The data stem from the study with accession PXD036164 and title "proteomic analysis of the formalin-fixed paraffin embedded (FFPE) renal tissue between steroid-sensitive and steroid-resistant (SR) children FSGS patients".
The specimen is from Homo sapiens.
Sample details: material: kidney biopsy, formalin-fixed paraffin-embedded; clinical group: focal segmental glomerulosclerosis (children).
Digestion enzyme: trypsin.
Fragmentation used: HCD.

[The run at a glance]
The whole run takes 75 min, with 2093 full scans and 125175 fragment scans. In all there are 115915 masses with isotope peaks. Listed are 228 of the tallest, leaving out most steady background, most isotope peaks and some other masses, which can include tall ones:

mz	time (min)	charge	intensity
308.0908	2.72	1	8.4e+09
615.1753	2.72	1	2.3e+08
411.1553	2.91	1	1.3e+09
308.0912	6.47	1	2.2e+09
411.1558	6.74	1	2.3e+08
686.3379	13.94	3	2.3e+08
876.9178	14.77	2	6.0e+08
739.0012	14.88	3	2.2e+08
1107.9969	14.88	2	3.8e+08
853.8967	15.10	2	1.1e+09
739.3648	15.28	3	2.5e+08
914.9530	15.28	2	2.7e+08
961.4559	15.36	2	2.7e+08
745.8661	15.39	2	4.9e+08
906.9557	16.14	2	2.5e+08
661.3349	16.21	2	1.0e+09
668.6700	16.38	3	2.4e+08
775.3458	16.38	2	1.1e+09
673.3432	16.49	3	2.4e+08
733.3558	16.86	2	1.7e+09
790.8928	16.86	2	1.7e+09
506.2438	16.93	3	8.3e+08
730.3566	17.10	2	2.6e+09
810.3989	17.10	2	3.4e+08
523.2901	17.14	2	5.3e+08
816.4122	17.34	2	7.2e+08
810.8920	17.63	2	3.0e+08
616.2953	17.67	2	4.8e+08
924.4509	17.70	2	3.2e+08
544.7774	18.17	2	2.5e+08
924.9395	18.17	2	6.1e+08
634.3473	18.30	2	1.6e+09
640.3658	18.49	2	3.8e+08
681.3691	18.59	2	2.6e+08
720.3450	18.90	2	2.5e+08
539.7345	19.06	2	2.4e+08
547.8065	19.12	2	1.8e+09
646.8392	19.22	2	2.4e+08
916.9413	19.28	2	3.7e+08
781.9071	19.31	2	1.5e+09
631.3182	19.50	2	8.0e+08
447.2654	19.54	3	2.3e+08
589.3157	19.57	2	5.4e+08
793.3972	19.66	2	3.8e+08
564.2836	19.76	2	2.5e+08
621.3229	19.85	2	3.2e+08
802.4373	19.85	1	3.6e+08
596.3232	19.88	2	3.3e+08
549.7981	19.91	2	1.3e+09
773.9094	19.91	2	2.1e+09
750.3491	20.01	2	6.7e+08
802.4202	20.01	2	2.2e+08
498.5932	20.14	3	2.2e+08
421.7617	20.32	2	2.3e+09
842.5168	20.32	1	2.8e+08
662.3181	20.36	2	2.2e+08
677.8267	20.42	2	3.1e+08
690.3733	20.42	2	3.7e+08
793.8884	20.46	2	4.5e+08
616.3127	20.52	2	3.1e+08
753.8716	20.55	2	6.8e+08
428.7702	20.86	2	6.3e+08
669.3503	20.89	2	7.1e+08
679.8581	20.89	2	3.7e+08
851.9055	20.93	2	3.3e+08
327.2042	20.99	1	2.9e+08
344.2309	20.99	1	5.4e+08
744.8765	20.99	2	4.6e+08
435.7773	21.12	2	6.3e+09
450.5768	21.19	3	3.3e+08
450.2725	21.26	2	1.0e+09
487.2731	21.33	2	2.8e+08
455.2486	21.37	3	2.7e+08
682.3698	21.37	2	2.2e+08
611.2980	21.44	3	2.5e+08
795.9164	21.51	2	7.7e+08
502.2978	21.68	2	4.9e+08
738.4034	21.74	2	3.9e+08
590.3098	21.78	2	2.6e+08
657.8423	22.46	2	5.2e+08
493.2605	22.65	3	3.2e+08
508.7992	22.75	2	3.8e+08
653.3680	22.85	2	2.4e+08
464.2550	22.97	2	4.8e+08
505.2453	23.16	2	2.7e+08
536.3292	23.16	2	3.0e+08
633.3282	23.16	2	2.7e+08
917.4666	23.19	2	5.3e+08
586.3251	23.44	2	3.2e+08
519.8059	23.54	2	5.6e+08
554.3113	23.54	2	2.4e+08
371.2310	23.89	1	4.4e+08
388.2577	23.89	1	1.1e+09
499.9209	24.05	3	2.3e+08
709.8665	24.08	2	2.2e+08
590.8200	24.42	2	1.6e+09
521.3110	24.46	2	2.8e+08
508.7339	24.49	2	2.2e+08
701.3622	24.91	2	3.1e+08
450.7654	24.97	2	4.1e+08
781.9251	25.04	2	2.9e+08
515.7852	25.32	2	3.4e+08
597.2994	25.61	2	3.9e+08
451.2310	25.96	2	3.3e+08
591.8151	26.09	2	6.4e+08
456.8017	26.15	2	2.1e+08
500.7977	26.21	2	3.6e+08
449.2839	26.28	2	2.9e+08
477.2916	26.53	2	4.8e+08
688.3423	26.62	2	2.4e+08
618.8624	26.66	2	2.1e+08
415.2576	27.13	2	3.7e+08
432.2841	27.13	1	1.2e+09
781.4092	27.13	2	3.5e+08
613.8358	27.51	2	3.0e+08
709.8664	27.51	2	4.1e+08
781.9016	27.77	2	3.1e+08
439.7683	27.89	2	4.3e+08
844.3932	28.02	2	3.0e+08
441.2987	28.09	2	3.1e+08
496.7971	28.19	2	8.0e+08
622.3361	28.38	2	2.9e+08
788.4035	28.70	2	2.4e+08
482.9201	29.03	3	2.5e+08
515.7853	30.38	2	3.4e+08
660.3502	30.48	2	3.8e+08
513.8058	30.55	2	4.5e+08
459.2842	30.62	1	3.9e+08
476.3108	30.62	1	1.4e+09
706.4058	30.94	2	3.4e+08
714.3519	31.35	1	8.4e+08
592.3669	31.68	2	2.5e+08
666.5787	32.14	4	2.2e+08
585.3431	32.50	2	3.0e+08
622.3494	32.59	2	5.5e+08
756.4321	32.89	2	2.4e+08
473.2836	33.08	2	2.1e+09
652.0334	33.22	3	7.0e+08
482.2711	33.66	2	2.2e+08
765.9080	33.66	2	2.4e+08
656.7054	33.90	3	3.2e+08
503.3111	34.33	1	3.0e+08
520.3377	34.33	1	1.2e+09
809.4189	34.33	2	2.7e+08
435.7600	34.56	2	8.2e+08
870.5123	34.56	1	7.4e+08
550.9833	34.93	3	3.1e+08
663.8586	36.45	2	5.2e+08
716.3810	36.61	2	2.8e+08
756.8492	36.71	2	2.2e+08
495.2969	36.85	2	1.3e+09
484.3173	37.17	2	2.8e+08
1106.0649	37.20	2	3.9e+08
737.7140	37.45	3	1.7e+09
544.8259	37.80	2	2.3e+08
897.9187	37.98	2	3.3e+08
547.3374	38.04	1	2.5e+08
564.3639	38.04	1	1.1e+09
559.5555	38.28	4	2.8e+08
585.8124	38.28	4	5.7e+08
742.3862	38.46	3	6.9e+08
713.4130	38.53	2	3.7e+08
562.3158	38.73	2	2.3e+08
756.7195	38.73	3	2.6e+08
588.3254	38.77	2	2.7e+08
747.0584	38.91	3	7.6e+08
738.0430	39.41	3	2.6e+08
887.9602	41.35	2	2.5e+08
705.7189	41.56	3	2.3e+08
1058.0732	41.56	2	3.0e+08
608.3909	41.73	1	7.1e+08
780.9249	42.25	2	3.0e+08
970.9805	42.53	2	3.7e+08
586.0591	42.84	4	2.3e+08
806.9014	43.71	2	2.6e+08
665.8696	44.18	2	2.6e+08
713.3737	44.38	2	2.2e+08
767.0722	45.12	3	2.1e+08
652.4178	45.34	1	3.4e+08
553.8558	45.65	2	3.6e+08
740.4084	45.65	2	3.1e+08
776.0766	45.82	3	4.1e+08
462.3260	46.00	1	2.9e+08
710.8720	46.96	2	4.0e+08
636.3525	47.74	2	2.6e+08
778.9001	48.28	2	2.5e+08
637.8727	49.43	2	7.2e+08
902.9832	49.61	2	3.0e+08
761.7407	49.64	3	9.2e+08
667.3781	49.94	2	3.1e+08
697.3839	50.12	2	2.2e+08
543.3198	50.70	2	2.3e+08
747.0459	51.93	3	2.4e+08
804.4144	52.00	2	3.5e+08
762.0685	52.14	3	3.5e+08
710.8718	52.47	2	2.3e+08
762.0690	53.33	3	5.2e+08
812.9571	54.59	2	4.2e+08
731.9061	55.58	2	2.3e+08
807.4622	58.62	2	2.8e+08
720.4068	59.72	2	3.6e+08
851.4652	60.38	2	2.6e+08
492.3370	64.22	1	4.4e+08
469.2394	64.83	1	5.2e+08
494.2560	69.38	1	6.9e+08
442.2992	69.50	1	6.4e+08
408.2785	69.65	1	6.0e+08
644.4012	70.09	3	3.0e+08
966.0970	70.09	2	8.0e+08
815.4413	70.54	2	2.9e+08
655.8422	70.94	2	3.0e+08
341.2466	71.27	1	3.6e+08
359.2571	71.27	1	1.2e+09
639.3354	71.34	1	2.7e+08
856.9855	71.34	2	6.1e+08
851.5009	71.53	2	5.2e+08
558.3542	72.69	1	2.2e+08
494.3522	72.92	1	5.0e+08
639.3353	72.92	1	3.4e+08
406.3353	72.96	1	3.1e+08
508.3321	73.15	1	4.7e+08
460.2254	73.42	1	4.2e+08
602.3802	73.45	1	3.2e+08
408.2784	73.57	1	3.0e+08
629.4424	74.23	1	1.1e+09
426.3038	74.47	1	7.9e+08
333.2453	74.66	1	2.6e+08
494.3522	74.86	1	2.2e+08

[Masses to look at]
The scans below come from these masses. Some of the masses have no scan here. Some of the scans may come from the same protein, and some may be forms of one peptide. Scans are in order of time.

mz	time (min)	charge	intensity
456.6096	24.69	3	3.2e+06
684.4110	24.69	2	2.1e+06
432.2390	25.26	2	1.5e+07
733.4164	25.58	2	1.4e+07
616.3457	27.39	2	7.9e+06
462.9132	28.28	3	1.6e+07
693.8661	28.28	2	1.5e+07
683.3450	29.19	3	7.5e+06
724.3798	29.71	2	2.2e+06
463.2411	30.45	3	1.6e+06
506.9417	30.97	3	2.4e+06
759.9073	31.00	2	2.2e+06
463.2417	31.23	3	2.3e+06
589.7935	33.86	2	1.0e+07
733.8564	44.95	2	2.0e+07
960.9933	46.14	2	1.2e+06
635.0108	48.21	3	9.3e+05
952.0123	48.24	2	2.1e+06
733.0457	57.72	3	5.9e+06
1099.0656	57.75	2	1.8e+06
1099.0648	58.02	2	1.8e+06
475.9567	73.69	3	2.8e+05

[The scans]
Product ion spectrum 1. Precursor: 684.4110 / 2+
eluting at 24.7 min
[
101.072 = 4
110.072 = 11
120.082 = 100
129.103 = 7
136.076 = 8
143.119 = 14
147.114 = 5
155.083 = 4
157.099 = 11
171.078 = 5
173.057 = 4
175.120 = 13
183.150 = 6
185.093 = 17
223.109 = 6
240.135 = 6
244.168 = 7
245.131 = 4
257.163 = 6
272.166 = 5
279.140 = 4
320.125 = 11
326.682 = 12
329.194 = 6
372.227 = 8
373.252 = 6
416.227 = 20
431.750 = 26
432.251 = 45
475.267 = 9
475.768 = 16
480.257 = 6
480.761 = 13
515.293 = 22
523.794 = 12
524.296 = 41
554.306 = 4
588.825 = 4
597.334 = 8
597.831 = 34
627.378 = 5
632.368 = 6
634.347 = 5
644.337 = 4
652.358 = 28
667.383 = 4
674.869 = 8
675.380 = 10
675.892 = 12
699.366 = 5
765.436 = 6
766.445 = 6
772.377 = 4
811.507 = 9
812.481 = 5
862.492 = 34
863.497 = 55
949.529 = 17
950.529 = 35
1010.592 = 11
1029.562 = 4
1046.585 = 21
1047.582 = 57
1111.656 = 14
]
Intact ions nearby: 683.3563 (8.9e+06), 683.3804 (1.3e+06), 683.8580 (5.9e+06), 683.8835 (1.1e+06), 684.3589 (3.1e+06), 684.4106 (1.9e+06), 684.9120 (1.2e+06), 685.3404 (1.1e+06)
Assigned peaks:
175.120: y1+
373.252: y3+
811.507: y7+
1010.592: y10+
1111.656: y11+
627.378: y12++
257.163: b2+
240.135: b2-NH3+
863.497: b9-NH3+
432.251: b9-NH3++
588.825: b12-NH3++
675.892: prec-NH3++
372.227: int(K[Methyl]TGA)
Suggested sequence: NK[Methyl]TGAAPIIDVVR
Probability: 0.90
Protein: Large ribosomal subunit protein uL15 (RPL27A, P46776)

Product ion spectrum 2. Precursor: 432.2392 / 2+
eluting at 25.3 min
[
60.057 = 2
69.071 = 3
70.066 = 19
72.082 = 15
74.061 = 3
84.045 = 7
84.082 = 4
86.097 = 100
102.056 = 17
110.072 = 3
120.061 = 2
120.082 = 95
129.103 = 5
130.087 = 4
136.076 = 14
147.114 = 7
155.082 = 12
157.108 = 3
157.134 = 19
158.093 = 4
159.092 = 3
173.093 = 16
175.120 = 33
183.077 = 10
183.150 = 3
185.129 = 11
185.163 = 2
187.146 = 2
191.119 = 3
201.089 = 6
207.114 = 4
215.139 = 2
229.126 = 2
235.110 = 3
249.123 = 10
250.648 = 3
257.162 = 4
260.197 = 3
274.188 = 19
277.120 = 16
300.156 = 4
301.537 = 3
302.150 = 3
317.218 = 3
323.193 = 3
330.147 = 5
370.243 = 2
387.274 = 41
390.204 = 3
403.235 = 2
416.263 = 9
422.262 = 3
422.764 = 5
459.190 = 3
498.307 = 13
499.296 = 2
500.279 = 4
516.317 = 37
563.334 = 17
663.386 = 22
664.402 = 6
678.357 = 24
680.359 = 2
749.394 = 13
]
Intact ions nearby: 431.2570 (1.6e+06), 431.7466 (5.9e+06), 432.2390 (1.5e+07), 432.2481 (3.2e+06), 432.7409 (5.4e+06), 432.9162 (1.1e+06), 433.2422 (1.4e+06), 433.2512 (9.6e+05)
Assigned peaks:
175.120: y1+
274.188: y2+
387.274: y3+
516.317: y4+
663.386: y5+
201.089: b2+
157.108: y1-H2O+
158.093: y1-NH3+
257.162: y2-NH3+
370.243: y3-NH3+
498.307: y4-H2O+
323.193: y5-H2O++
183.077: b2-H2O+
330.147: b3-H2O+
459.190: b4-H2O+
102.056: a1+
173.093: a2+
249.123: int(FE-CO)
277.120: int(FE)
390.204: int(FEL)
72.082: immonium V
84.045: immonium E-H2O
86.097: immonium L/I
120.082: immonium F
Suggested sequence: EAFELVR
Probability: 0.99
Protein: Alanine--glyoxylate aminotransferase 2, mitochondrial (AGXT2, Q9BYV1)

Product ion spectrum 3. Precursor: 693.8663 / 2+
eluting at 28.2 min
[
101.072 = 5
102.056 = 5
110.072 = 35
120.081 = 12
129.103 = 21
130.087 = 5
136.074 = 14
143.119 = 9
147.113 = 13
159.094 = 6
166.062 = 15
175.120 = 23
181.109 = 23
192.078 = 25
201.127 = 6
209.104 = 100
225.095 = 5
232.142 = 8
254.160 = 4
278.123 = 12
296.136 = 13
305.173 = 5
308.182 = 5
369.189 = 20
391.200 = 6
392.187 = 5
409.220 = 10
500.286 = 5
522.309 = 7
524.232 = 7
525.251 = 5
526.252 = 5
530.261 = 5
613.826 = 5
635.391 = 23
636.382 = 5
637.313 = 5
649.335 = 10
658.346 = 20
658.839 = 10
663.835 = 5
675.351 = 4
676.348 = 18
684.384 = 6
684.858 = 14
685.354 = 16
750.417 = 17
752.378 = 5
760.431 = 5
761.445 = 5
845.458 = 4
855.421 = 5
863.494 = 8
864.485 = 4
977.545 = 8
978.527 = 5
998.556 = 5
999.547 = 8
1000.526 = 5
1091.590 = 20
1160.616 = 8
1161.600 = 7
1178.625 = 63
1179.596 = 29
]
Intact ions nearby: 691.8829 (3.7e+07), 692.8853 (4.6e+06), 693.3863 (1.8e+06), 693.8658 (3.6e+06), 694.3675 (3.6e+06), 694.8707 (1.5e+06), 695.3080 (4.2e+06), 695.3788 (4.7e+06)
Assigned peaks:
175.120: y1+
409.220: y3+
522.309: y4+
635.391: y5+
750.417: y6+
863.494: y7+
977.545: y8+
1091.590: y9+
1178.625: y10+
658.346: y11++
209.104: b2+
296.136: b3+
637.313: b6+
1160.616: y10-H2O+
1161.600: y10-NH3+
649.335: y11-H2O++
278.123: b3-H2O+
181.109: a2+
684.858: prec-H2O++
685.354: prec-NH3++
110.072: immonium H
120.081: immonium F
Suggested sequence: AHSNNIDIISFR
Probability: 0.99
Protein: Alanine--glyoxylate aminotransferase 2, mitochondrial (AGXT2, Q9BYV1)

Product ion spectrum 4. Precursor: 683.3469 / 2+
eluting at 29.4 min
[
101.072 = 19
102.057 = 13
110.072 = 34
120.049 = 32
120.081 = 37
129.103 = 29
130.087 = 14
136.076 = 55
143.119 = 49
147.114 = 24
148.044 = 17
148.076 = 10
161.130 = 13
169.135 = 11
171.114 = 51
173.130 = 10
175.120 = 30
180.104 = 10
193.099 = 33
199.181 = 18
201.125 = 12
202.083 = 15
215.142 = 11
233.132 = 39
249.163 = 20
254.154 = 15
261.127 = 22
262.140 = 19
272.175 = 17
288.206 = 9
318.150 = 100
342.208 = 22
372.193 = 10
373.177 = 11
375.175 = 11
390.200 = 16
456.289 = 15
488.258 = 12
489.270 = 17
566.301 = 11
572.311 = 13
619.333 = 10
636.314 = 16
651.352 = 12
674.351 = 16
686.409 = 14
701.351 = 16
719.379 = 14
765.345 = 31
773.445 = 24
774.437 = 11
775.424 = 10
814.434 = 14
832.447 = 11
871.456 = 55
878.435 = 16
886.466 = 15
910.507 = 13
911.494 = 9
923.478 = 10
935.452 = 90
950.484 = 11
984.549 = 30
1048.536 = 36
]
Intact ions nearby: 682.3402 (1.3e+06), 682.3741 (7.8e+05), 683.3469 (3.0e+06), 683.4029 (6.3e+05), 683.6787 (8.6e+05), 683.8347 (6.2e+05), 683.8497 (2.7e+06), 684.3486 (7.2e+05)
Assigned peaks:
147.114: y1+
262.140: y2+
390.200: y3+
489.270: y4+
636.314: y5+
765.345: y6+
878.435: y7+
935.452: y8+
1048.536: y9+
171.114: b2+
318.150: b3+
488.258: b5+
129.103: y1-H2O+
130.087: y1-NH3+
372.193: y3-H2O+
373.177: y3-NH3+
572.311: y5-CH4SO+
701.351: y6-CH4SO+
814.434: y7-CH4SO+
871.456: y8-CH4SO+
254.154: b3-CH4SO+
143.119: a2+
674.351: prec-H2O++
101.072: immonium Q
102.057: immonium E
Suggested sequence: GLM[Oxidation]IGIEM[Oxidation]VQDK
Probability: 0.99
Protein: Alanine--glyoxylate aminotransferase 2, mitochondrial (AGXT2, Q9BYV1)

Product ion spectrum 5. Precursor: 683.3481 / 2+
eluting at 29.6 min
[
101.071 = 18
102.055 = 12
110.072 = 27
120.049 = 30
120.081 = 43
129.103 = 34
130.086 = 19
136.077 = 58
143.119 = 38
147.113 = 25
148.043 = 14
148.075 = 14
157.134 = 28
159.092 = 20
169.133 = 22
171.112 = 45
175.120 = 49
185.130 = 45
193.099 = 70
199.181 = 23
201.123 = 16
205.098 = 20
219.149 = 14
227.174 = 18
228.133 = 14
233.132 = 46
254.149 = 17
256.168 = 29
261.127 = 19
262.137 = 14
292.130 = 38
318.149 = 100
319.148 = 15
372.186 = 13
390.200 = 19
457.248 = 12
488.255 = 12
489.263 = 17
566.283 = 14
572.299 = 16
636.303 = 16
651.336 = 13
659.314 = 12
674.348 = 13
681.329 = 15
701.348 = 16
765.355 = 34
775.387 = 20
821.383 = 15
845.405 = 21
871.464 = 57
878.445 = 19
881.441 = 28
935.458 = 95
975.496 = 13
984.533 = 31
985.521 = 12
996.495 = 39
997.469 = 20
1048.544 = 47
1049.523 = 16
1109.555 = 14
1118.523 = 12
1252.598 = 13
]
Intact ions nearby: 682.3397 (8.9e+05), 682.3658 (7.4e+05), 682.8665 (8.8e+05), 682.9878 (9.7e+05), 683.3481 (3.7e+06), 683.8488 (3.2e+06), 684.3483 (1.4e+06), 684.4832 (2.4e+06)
Same precursor as scan 4 and at about the same time. Shared peaks include scan 4's y2+, y3+, y4+, y5+, y6+, y7+, y8+ and y9+.
Assigned peaks:
147.113: y1+
262.137: y2+
390.200: y3+
489.263: y4+
636.303: y5+
765.355: y6+
878.445: y7+
935.458: y8+
1048.544: y9+
171.112: b2+
318.149: b3+
488.255: b5+
129.103: y1-H2O+
130.086: y1-NH3+
372.186: y3-H2O+
701.348: y6-CH4SO+
984.533: y9-CH4SO+
254.149: b3-CH4SO+
143.119: a2+
674.348: prec-H2O++
101.071: immonium Q
102.055: immonium E
Suggested sequence: GLM[Oxidation]IGIEM[Oxidation]VQDK
Probability: 0.99
Protein: Alanine--glyoxylate aminotransferase 2, mitochondrial (AGXT2, Q9BYV1)

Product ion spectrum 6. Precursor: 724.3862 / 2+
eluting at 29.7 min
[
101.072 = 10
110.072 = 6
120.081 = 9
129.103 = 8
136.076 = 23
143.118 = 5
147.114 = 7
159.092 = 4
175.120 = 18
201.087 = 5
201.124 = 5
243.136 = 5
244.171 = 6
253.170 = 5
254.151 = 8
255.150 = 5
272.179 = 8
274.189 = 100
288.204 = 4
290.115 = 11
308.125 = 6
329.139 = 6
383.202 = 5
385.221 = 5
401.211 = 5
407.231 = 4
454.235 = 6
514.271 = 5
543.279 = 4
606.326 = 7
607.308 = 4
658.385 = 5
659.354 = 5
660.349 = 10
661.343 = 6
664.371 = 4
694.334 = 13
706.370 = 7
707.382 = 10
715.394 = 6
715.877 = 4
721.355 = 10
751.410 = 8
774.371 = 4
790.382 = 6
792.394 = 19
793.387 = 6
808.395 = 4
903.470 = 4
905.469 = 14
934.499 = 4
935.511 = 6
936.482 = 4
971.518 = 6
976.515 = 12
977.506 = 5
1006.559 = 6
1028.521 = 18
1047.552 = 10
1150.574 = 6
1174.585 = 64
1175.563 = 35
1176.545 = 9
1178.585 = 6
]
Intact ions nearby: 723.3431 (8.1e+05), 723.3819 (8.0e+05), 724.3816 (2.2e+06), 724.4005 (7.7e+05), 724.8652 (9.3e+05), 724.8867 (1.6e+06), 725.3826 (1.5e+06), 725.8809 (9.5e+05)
Assigned peaks:
175.120: y1+
274.189: y2+
658.385: y6+
934.499: y8+
1178.585: y10+
385.221: b3+
514.271: b4+
661.343: b5+
790.382: b6+
903.470: b7+
1174.585: b10+
253.170: b2-NH3+
715.394: prec-H2O++
715.877: prec-NH3++
120.081: immonium F
Suggested sequence: LRDEFEIVGDVR
Probability: 0.99
Protein: Alanine--glyoxylate aminotransferase 2, mitochondrial (AGXT2, Q9BYV1)

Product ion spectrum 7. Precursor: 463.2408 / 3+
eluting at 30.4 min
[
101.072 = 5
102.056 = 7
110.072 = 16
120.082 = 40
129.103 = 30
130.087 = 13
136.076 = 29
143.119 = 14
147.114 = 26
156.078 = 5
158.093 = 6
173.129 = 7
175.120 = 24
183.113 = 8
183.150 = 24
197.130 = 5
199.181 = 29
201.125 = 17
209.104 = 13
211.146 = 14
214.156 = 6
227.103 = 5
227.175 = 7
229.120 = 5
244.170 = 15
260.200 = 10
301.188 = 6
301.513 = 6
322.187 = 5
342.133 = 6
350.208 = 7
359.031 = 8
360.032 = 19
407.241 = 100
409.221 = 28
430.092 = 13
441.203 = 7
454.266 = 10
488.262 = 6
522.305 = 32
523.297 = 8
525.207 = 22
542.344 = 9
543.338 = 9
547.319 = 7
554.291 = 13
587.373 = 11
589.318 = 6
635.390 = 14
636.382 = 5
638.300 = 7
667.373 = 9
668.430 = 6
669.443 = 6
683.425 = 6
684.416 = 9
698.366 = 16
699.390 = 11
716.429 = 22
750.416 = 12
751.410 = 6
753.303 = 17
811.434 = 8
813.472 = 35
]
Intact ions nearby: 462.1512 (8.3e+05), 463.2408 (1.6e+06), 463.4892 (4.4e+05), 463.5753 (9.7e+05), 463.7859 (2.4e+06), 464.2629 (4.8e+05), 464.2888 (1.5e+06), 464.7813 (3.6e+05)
Compared with scan 3, the neutral mass is about 0.98 Da heavier. The peaks in common include scan 3's b2+, y1+, y3+, y4+, y5+ and y6+.
Assigned peaks:
175.120: y1+
322.187: y2+
409.221: y3+
522.305: y4+
635.390: y5+
750.416: y6+
209.104: b2+
525.207: b5+
158.093: y1-NH3+
110.072: immonium H
120.082: immonium F
Suggested sequence: AHSNN[Deamidated]IDIISFR
Probability: 0.55
Next best: AHSN[Deamidated]NIDIISFR, probability 0.40
The doubt is over which residue is modified.
Protein: Alanine--glyoxylate aminotransferase 2, mitochondrial (AGXT2, Q9BYV1)

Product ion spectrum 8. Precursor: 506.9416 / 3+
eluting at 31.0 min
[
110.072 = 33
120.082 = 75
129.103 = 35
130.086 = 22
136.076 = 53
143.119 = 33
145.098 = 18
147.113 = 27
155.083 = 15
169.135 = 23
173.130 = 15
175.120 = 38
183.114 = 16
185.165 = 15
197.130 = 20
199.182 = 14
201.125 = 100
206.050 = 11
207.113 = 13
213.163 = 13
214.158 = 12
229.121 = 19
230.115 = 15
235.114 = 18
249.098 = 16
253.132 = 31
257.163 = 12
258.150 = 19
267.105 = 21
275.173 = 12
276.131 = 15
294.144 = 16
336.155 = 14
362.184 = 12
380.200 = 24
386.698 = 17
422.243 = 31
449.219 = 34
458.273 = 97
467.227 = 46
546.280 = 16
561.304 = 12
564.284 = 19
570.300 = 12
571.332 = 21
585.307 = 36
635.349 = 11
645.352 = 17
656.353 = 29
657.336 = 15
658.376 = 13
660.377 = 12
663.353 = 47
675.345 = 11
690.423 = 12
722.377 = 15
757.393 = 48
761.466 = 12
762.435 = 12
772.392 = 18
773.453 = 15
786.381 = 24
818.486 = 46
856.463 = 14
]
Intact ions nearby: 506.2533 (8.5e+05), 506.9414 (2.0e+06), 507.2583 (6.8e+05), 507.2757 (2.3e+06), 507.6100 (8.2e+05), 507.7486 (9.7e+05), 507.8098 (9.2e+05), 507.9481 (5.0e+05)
Assigned peaks:
147.113: y1+
275.173: y2+
422.243: y3+
585.307: y4+
656.353: y5+
757.393: y6+
856.463: y7+
570.300: y10++
267.105: b2+
380.200: b3+
467.227: b4+
564.284: b5+
663.353: b6+
762.435: b7+
129.103: y1-H2O+
130.086: y1-NH3+
257.163: y2-H2O+
258.150: y2-NH3+
561.304: y10-H2O++
249.098: b2-H2O+
362.184: b3-H2O+
449.219: b4-H2O+
546.280: b5-H2O+
645.352: b6-H2O+
169.135: int(PV-CO)
173.130: int(LS-CO)
183.114: int(LS-H2O)
197.130: int(PV)
201.125: int(LS)
110.072: immonium H
120.082: immonium F
136.076: immonium Y
Suggested sequence: EHLSPVVTAYFQK
Probability: 0.99
Protein: Alanine--glyoxylate aminotransferase 2, mitochondrial (AGXT2, Q9BYV1)

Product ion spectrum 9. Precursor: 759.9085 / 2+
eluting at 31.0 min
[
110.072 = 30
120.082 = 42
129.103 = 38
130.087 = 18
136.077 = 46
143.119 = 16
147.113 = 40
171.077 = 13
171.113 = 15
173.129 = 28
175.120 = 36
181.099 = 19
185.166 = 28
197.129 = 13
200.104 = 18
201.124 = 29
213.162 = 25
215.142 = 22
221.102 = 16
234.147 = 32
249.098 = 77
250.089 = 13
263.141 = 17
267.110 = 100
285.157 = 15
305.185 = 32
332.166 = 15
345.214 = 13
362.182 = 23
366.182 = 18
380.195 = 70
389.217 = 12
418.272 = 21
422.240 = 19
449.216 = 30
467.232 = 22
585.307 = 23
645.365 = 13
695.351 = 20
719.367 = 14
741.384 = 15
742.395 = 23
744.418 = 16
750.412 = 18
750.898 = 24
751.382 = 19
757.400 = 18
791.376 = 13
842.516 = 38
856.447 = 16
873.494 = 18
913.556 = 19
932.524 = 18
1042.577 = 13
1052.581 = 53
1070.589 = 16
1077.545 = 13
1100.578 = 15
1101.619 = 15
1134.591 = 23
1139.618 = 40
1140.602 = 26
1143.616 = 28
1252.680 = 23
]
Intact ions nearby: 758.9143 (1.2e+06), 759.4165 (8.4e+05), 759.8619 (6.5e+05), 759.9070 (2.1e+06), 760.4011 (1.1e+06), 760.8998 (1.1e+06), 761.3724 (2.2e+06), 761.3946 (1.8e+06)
Same neutral mass as scan 8, at another charge and at about the same time. Recurring here: scan 8's b2+, b3+, b4+, y1+, y3+, y4+, y6+ and y7+.
Assigned peaks:
147.113: y1+
422.240: y3+
585.307: y4+
757.400: y6+
856.447: y7+
1052.581: y9+
1139.618: y10+
1252.680: y11+
267.110: b2+
380.195: b3+
467.232: b4+
129.103: y1-H2O+
130.087: y1-NH3+
249.098: b2-H2O+
362.182: b3-H2O+
449.216: b4-H2O+
744.418: b7-H2O+
750.898: prec-H2O++
751.382: prec-NH3++
173.129: int(LS-CO)
197.129: int(PV)
201.124: int(LS)
110.072: immonium H
120.082: immonium F
136.077: immonium Y
Suggested sequence: EHLSPVVTAYFQK
Probability: 0.99
Protein: Alanine--glyoxylate aminotransferase 2, mitochondrial (AGXT2, Q9BYV1)

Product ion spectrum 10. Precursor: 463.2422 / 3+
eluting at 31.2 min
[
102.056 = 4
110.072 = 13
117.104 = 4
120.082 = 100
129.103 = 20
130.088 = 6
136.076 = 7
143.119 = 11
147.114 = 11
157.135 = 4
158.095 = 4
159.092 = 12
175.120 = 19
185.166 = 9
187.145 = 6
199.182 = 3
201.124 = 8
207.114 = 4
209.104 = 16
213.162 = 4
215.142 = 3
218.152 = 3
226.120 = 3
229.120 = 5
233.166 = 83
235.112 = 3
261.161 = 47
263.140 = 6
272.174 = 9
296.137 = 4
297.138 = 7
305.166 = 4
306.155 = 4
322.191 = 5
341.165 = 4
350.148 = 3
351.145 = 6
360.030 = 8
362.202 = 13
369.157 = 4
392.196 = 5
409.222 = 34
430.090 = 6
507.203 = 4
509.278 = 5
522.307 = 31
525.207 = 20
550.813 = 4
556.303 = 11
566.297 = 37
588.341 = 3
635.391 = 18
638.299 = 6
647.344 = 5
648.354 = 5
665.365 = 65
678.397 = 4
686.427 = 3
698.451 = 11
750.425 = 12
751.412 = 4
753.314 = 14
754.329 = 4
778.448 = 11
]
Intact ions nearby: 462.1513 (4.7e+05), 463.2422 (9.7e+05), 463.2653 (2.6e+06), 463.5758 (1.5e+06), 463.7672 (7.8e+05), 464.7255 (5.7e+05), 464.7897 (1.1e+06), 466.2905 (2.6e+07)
Compared with scan 3, this peptide measures about 0.99 Da heavier. Shared peaks include scan 3's b2+, b3+, y1+, y3+, y4+, y5+ and y6+. Moved by the same mass: scan 3's b6+ to 638.299.
Assigned peaks:
175.120: y1+
322.191: y2+
409.222: y3+
522.307: y4+
635.391: y5+
750.425: y6+
209.104: b2+
296.137: b3+
525.207: b5+
638.299: b6+
753.314: b7+
158.095: y1-NH3+
305.166: y2-NH3+
392.196: y3-NH3+
507.203: b5-H2O+
110.072: immonium H
120.082: immonium F
Suggested sequence: AHSNN[Deamidated]IDIISFR
Probability: 0.55
Next best: AHSN[Deamidated]NIDIISFR, probability 0.45
The doubt is over which residue is modified.
Protein: Alanine--glyoxylate aminotransferase 2, mitochondrial (AGXT2, Q9BYV1)

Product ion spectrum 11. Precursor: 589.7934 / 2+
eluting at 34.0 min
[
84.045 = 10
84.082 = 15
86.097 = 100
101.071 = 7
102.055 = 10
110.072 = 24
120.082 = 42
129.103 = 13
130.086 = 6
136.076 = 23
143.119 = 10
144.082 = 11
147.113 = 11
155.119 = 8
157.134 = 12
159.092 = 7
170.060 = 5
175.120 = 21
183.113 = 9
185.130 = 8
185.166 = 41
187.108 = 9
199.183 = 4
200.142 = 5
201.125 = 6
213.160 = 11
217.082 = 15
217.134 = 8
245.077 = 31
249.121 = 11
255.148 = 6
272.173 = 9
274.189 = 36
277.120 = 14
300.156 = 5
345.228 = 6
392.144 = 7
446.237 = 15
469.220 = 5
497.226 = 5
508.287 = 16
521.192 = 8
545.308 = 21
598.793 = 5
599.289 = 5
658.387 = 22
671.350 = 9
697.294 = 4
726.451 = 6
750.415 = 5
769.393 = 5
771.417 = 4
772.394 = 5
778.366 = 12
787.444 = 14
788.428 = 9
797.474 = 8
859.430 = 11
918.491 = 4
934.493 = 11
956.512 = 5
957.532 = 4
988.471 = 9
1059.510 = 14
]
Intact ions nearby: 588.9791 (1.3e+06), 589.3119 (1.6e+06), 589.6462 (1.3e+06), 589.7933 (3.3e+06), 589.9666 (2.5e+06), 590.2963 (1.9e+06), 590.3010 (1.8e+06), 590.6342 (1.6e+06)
Relative to scan 6, this peptide measures about 269.19 Da lighter. Recurring here: that scan's y1+, y2+, y6+ and y8+. Moved by the same mass: scan 6's b4+ to 245.077 (b2+ here), b6+ to 521.192 (b4+ here).
Assigned peaks:
175.120: y1+
274.189: y2+
446.237: y4+
545.308: y5+
658.387: y6+
787.444: y7+
934.493: y8+
245.077: b2+
392.144: b3+
521.192: b4+
217.082: a2+
277.120: int(EF)
84.045: immonium E-H2O
86.097: immonium L/I
102.055: immonium E
120.082: immonium F
Suggested sequence: DEFEIVGDVR
Probability: 0.99
Protein: Alanine--glyoxylate aminotransferase 2, mitochondrial (AGXT2, Q9BYV1)
Probably mixed in: LVPFDHAESTYGLYR [z=3] - b2+ 213.160, y4+ 508.287, y5+ 671.350, y7+ 859.430, y8+ 988.471, y9+ 1059.510

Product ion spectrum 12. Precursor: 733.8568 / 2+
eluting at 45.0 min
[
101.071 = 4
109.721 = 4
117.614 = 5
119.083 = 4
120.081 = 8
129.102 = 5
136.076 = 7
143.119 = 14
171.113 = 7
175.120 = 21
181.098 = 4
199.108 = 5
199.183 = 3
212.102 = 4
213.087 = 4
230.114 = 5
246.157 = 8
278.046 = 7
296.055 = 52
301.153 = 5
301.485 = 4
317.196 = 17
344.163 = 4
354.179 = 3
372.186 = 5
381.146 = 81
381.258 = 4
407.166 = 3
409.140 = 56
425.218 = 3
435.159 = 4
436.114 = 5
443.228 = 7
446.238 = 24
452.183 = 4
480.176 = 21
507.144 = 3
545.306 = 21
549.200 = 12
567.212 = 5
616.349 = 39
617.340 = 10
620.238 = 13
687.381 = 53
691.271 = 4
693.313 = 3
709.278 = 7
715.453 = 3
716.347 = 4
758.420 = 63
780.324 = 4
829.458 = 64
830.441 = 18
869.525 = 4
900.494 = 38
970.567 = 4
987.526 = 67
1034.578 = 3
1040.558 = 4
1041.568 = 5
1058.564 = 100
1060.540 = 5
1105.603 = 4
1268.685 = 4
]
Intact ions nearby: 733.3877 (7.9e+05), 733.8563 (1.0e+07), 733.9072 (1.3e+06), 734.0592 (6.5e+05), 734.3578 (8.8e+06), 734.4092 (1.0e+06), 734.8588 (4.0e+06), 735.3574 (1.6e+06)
Assigned peaks:
175.120: y1+
246.157: y2+
317.196: y3+
446.238: y4+
545.306: y5+
616.349: y6+
687.381: y7+
758.420: y8+
829.458: y9+
900.494: y10+
987.526: y11+
1058.564: y12+
296.055: b3+
409.140: b4+
480.176: b5+
567.212: b6+
709.278: b8+
780.324: b9+
1040.558: y12-H2O+
278.046: b3-H2O+
549.200: b6-H2O+
620.238: b7-H2O+
691.271: b8-H2O+
381.146: a4+
452.183: a5+
143.119: int(GI-CO)
171.113: int(GI)
212.102: int(ASA-H2O)
230.114: int(ASA)
301.153: int(ASAA)
1041.568: y12-H2O+ 13C
Suggested sequence: C[Trioxidation]SGIASAAAAAVEAAR
Probability: 0.85
Protein: Nicotinate-nucleotide pyrophosphorylase [carboxylating] (QPRT, Q15274)

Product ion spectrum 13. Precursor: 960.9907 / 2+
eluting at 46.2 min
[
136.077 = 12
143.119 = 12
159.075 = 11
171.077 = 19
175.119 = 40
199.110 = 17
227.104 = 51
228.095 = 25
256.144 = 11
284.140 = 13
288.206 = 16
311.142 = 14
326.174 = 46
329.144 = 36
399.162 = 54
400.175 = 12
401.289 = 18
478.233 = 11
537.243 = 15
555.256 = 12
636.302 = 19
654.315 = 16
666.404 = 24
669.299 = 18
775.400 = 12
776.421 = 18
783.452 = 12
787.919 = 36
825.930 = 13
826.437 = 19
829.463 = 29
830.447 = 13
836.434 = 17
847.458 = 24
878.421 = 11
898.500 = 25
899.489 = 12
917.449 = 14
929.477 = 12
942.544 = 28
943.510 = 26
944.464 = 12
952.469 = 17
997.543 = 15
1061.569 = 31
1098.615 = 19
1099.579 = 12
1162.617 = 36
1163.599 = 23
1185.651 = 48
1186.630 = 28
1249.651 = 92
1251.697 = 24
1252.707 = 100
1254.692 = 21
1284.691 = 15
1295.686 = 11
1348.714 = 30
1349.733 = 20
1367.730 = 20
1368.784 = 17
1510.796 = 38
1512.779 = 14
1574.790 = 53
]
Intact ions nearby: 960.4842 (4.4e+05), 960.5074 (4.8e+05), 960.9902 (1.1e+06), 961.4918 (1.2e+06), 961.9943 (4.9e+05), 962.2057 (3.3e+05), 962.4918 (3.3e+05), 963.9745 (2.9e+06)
Assigned peaks:
175.119: y1+
288.206: y2+
401.289: y3+
776.421: y6+
847.458: y7+
1061.569: y9+
1162.617: y10+
1249.651: y11+
1348.714: y12+
1574.790: y14+
787.919: y14++
159.075: b2+
829.463: y7-H2O+
830.447: y7-NH3+
898.500: y8-CH4SO+
1098.615: y10-CH4SO+
1185.651: y11-CH4SO+
228.095: b3-H2O+
329.144: b4-H2O+
654.315: b7-H2O+
952.469: prec-NH3++
326.174: int(PEV)
Suggested sequence: TGSTPEVSTVDAM[Oxidation]LDLIR
Probability: 0.99
Protein: Excitatory amino acid transporter 3 (SLC1A1, P43005)

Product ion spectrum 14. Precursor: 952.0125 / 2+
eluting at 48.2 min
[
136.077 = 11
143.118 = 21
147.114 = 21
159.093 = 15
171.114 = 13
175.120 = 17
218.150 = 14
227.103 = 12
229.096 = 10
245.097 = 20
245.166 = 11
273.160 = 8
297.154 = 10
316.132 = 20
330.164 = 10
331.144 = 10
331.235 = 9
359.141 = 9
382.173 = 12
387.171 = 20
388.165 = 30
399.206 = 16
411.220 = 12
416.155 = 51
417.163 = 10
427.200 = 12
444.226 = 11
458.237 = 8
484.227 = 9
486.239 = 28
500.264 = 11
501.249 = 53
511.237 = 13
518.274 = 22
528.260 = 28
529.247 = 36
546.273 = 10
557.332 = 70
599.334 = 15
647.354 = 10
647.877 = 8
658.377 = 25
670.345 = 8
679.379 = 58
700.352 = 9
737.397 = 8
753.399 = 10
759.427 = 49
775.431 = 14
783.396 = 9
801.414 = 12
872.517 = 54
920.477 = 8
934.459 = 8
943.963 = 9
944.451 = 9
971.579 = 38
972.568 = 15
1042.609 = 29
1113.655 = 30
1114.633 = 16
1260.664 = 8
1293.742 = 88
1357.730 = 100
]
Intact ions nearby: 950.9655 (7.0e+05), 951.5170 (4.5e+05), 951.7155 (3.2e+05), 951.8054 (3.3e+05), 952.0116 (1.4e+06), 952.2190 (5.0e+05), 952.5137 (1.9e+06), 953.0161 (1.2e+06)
Assigned peaks:
147.114: y1+
218.150: y2+
331.235: y3+
557.332: y5+
658.377: y6+
759.427: y7+
872.517: y8+
971.579: y9+
1042.609: y10+
1113.655: y11+
1260.664: y12+
1357.730: y13+
679.379: y13++
171.114: b2+
399.206: b5+
546.273: b6+
1293.742: y13-CH4SO+
382.173: b5-NH3+
528.260: b6-H2O+
529.247: b6-NH3+
143.118: a2+
518.274: a6+
227.103: int(PE)
245.097: int(PM[Oxidation])
316.132: int(PM[Oxidation]A)
387.171: int(PM[Oxidation]AA)
486.239: int(PM[Oxidation]AAV)
Suggested sequence: GIGNGFPM[Oxidation]AAVITTPEIAK
Probability: 0.99
Protein: Alanine--glyoxylate aminotransferase 2, mitochondrial (AGXT2, Q9BYV1)

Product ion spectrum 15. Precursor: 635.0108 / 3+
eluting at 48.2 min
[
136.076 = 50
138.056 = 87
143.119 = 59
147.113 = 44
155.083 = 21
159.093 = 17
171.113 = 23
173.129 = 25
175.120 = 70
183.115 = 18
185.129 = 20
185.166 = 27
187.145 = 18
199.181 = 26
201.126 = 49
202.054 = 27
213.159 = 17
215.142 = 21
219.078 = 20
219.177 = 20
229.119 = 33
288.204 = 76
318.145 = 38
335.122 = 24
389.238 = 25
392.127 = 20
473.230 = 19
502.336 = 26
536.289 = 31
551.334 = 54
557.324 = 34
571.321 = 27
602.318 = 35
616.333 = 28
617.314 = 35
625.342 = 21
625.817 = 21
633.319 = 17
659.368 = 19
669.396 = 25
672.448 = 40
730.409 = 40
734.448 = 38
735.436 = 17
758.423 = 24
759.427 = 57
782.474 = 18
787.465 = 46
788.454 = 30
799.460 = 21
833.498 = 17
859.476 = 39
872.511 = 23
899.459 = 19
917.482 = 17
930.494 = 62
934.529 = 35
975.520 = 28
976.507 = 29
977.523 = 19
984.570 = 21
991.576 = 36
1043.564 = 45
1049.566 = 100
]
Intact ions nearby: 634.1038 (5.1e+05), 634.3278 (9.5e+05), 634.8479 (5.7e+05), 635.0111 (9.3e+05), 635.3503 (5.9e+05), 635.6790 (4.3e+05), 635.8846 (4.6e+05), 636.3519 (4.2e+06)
The same neutral mass as scan 14, in a different charge state and at about the same time. Shared peaks include scan 14's b2+, y1+, y7+ and y8+.
Assigned peaks:
147.113: y1+
759.427: y7+
872.511: y8+
171.113: b2+
201.126: y2-NH3+
143.119: a2+
Suggested sequence: GIGNGFPM[Oxidation]AAVITTPEIAK
Probability: 0.90
Protein: Alanine--glyoxylate aminotransferase 2, mitochondrial (AGXT2, Q9BYV1)

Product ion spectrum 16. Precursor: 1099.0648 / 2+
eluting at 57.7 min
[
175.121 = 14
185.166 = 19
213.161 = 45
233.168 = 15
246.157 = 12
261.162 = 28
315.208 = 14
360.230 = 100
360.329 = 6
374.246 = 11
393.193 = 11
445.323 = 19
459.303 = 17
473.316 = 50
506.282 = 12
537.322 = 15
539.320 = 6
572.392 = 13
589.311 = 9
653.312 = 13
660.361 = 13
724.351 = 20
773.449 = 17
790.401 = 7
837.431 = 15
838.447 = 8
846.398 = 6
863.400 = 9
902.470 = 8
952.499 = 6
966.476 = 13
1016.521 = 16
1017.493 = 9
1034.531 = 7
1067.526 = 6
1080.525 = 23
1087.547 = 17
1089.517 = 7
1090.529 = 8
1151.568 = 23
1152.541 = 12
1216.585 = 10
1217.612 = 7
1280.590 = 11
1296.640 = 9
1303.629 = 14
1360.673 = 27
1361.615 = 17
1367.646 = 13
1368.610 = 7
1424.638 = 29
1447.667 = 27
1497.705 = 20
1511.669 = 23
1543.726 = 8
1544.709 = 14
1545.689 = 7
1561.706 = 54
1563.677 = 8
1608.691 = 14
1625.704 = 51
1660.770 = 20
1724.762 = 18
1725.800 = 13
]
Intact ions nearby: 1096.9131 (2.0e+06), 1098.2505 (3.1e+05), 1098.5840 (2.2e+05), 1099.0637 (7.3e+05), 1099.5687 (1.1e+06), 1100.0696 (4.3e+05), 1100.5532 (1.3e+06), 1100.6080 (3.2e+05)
Assigned peaks:
175.121: y1+
246.157: y2+
393.193: y3+
506.282: y4+
653.312: y5+
724.351: y6+
837.431: y7+
966.476: y8+
1080.525: y9+
1151.568: y10+
1280.590: y11+
1367.646: y12+
1424.638: y13+
1511.669: y14+
1625.704: y15+
1724.762: y16+
213.161: b2+
360.230: b3+
473.316: b4+
572.392: b5+
773.449: b7+
1360.673: b13+
589.311: y5-CH4SO+
1016.521: y9-CH4SO+
1303.629: y12-CH4SO+
1608.691: y15-NH3+
185.166: a2+
1090.529: prec-NH3++
261.162: int(IF)
374.246: int(IFL)
Suggested sequence: VIFLVNSGSEANELAM[Oxidation]LM[Oxidation]AR
Probability: 0.99
Protein: Alanine--glyoxylate aminotransferase 2, mitochondrial (AGXT2, Q9BYV1)

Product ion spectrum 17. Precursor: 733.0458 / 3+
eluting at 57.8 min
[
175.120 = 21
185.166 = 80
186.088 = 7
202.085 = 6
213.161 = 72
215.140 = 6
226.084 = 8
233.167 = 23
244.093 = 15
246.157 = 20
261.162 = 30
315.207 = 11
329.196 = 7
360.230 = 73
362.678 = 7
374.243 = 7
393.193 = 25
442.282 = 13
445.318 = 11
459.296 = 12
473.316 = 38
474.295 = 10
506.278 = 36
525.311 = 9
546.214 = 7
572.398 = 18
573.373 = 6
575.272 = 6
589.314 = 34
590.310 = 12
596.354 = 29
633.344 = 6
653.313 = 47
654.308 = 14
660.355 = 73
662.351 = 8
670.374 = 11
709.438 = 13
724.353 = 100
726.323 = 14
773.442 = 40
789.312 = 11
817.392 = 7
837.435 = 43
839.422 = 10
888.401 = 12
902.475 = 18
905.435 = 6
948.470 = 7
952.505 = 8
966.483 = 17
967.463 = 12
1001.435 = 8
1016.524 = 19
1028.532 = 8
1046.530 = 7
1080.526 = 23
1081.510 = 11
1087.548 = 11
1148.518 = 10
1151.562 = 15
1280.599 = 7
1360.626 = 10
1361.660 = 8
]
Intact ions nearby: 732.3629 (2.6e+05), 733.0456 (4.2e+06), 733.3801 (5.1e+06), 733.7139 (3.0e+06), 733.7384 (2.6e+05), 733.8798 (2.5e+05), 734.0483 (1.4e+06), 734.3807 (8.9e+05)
The same neutral mass as scan 16, at another charge and at about the same time. The peaks in common include scan 16's y4+, y5+, y6+, y7+, y8+, y9+, y10+ and y11+.
Assigned peaks:
175.120: y1+
246.157: y2+
393.193: y3+
506.278: y4+
653.313: y5+
724.353: y6+
362.678: y6++
837.435: y7+
966.483: y8+
1080.526: y9+
1151.562: y10+
1280.599: y11+
213.161: b2+
360.230: b3+
473.316: b4+
329.196: y3-CH4SO+
442.282: y4-CH4SO+
589.314: y5-CH4SO+
660.355: y6-CH4SO+
773.442: y7-CH4SO+
902.475: y8-CH4SO+
948.470: y8-H2O+
1016.524: y9-CH4SO+
1028.532: b10-H2O+
185.166: a2+
445.318: a4+
186.088: int(AN)
226.084: int(NE-H2O)
233.167: int(IF-CO)
244.093: int(NE)
261.162: int(IF)
374.243: int(IFL)
Suggested sequence: VIFLVNSGSEANELAM[Oxidation]LM[Oxidation]AR
Probability: 0.99
Protein: Alanine--glyoxylate aminotransferase 2, mitochondrial (AGXT2, Q9BYV1)

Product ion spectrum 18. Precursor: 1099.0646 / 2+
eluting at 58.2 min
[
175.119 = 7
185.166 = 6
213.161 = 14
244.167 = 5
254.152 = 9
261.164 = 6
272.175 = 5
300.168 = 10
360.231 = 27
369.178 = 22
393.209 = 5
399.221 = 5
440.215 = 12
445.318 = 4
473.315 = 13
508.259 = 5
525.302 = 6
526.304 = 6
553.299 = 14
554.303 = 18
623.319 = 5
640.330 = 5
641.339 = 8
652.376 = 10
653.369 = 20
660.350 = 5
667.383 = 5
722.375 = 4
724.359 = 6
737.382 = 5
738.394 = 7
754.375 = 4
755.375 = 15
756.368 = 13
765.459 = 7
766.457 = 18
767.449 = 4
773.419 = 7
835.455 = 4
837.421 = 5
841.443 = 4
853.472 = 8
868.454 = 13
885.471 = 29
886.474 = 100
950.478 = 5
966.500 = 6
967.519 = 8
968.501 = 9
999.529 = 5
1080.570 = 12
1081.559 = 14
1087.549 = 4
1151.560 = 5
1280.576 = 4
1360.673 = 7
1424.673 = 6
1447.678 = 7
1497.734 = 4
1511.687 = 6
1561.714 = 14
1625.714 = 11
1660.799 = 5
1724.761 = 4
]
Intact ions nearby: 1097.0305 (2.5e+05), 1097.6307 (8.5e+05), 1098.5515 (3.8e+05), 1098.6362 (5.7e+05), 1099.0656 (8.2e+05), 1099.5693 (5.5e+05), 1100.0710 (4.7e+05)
Same precursor as scan 16 and at about the same time. Shared peaks include scan 16's y1+, y6+, y7+, y10+, y11+, y14+, y15+ and y16+.
Assigned peaks:
175.119: y1+
724.359: y6+
837.421: y7+
1151.560: y10+
1280.576: y11+
1424.673: y13+
1511.687: y14+
1625.714: y15+
1724.761: y16+
213.161: b2+
360.231: b3+
473.315: b4+
1360.673: b13+
660.350: y6-CH4SO+
1660.799: y16-CH4SO+
185.166: a2+
445.318: a4+
Suggested sequence: VIFLVNSGSEANELAM[Oxidation]LM[Oxidation]AR
Probability: 0.99
Protein: Alanine--glyoxylate aminotransferase 2, mitochondrial (AGXT2, Q9BYV1)

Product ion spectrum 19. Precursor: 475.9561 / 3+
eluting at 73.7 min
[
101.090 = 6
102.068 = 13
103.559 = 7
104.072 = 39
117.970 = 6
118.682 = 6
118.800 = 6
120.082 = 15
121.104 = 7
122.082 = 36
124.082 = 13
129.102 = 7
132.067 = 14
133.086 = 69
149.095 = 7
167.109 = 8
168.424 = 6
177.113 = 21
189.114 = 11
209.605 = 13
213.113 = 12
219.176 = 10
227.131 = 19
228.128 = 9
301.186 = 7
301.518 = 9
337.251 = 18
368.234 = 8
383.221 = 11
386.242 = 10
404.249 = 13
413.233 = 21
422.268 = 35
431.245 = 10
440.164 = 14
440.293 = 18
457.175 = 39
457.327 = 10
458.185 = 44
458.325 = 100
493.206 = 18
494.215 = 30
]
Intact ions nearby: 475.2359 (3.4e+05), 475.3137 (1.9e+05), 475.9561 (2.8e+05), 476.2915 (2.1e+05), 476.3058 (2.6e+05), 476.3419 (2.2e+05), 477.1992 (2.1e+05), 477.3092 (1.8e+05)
Assigned peaks: -
Suggested sequence: no confident match

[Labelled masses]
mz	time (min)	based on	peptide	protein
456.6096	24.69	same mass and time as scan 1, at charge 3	NK[Methyl]TGAAPIIDVVR	RPL27A
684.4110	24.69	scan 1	NK[Methyl]TGAAPIIDVVR	RPL27A
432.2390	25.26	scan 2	EAFELVR	AGXT2
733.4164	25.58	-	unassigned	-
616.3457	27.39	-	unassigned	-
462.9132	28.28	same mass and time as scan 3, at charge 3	AHSNNIDIISFR	AGXT2
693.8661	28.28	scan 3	AHSNNIDIISFR	AGXT2
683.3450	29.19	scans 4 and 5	GLM[Oxidation]IGIEM[Oxidation]VQDK	AGXT2
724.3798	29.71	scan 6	LRDEFEIVGDVR	AGXT2
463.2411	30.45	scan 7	AHSNN[Deamidated]IDIISFR (site uncertain)	AGXT2
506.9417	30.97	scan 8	EHLSPVVTAYFQK	AGXT2
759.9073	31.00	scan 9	EHLSPVVTAYFQK	AGXT2
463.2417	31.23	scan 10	AHSNN[Deamidated]IDIISFR (site uncertain)	AGXT2
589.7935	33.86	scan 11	DEFEIVGDVR	AGXT2
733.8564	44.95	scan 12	C[Trioxidation]SGIASAAAAAVEAAR	QPRT
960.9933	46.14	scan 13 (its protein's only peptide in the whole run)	TGSTPEVSTVDAM[Oxidation]LDLIR	SLC1A1 (rests on one peptide)
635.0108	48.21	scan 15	GIGNGFPM[Oxidation]AAVITTPEIAK	AGXT2
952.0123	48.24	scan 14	GIGNGFPM[Oxidation]AAVITTPEIAK	AGXT2
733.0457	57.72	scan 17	VIFLVNSGSEANELAM[Oxidation]LM[Oxidation]AR	AGXT2
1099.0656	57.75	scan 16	VIFLVNSGSEANELAM[Oxidation]LM[Oxidation]AR	AGXT2
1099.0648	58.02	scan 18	VIFLVNSGSEANELAM[Oxidation]LM[Oxidation]AR	AGXT2
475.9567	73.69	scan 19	unassigned	-

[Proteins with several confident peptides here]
- Scans 2, 3, 4, 5, 6, 7, 8, 9, 10, 11, 14, 15, 16, 17 and 18: 8 peptides of Alanine--glyoxylate aminotransferase 2, mitochondrial (AGXT2, Q9BYV1). These scans cover residues 72-84, 163-194, 305-311, 351-369, 421-432 and 435-446 of its 514 residues.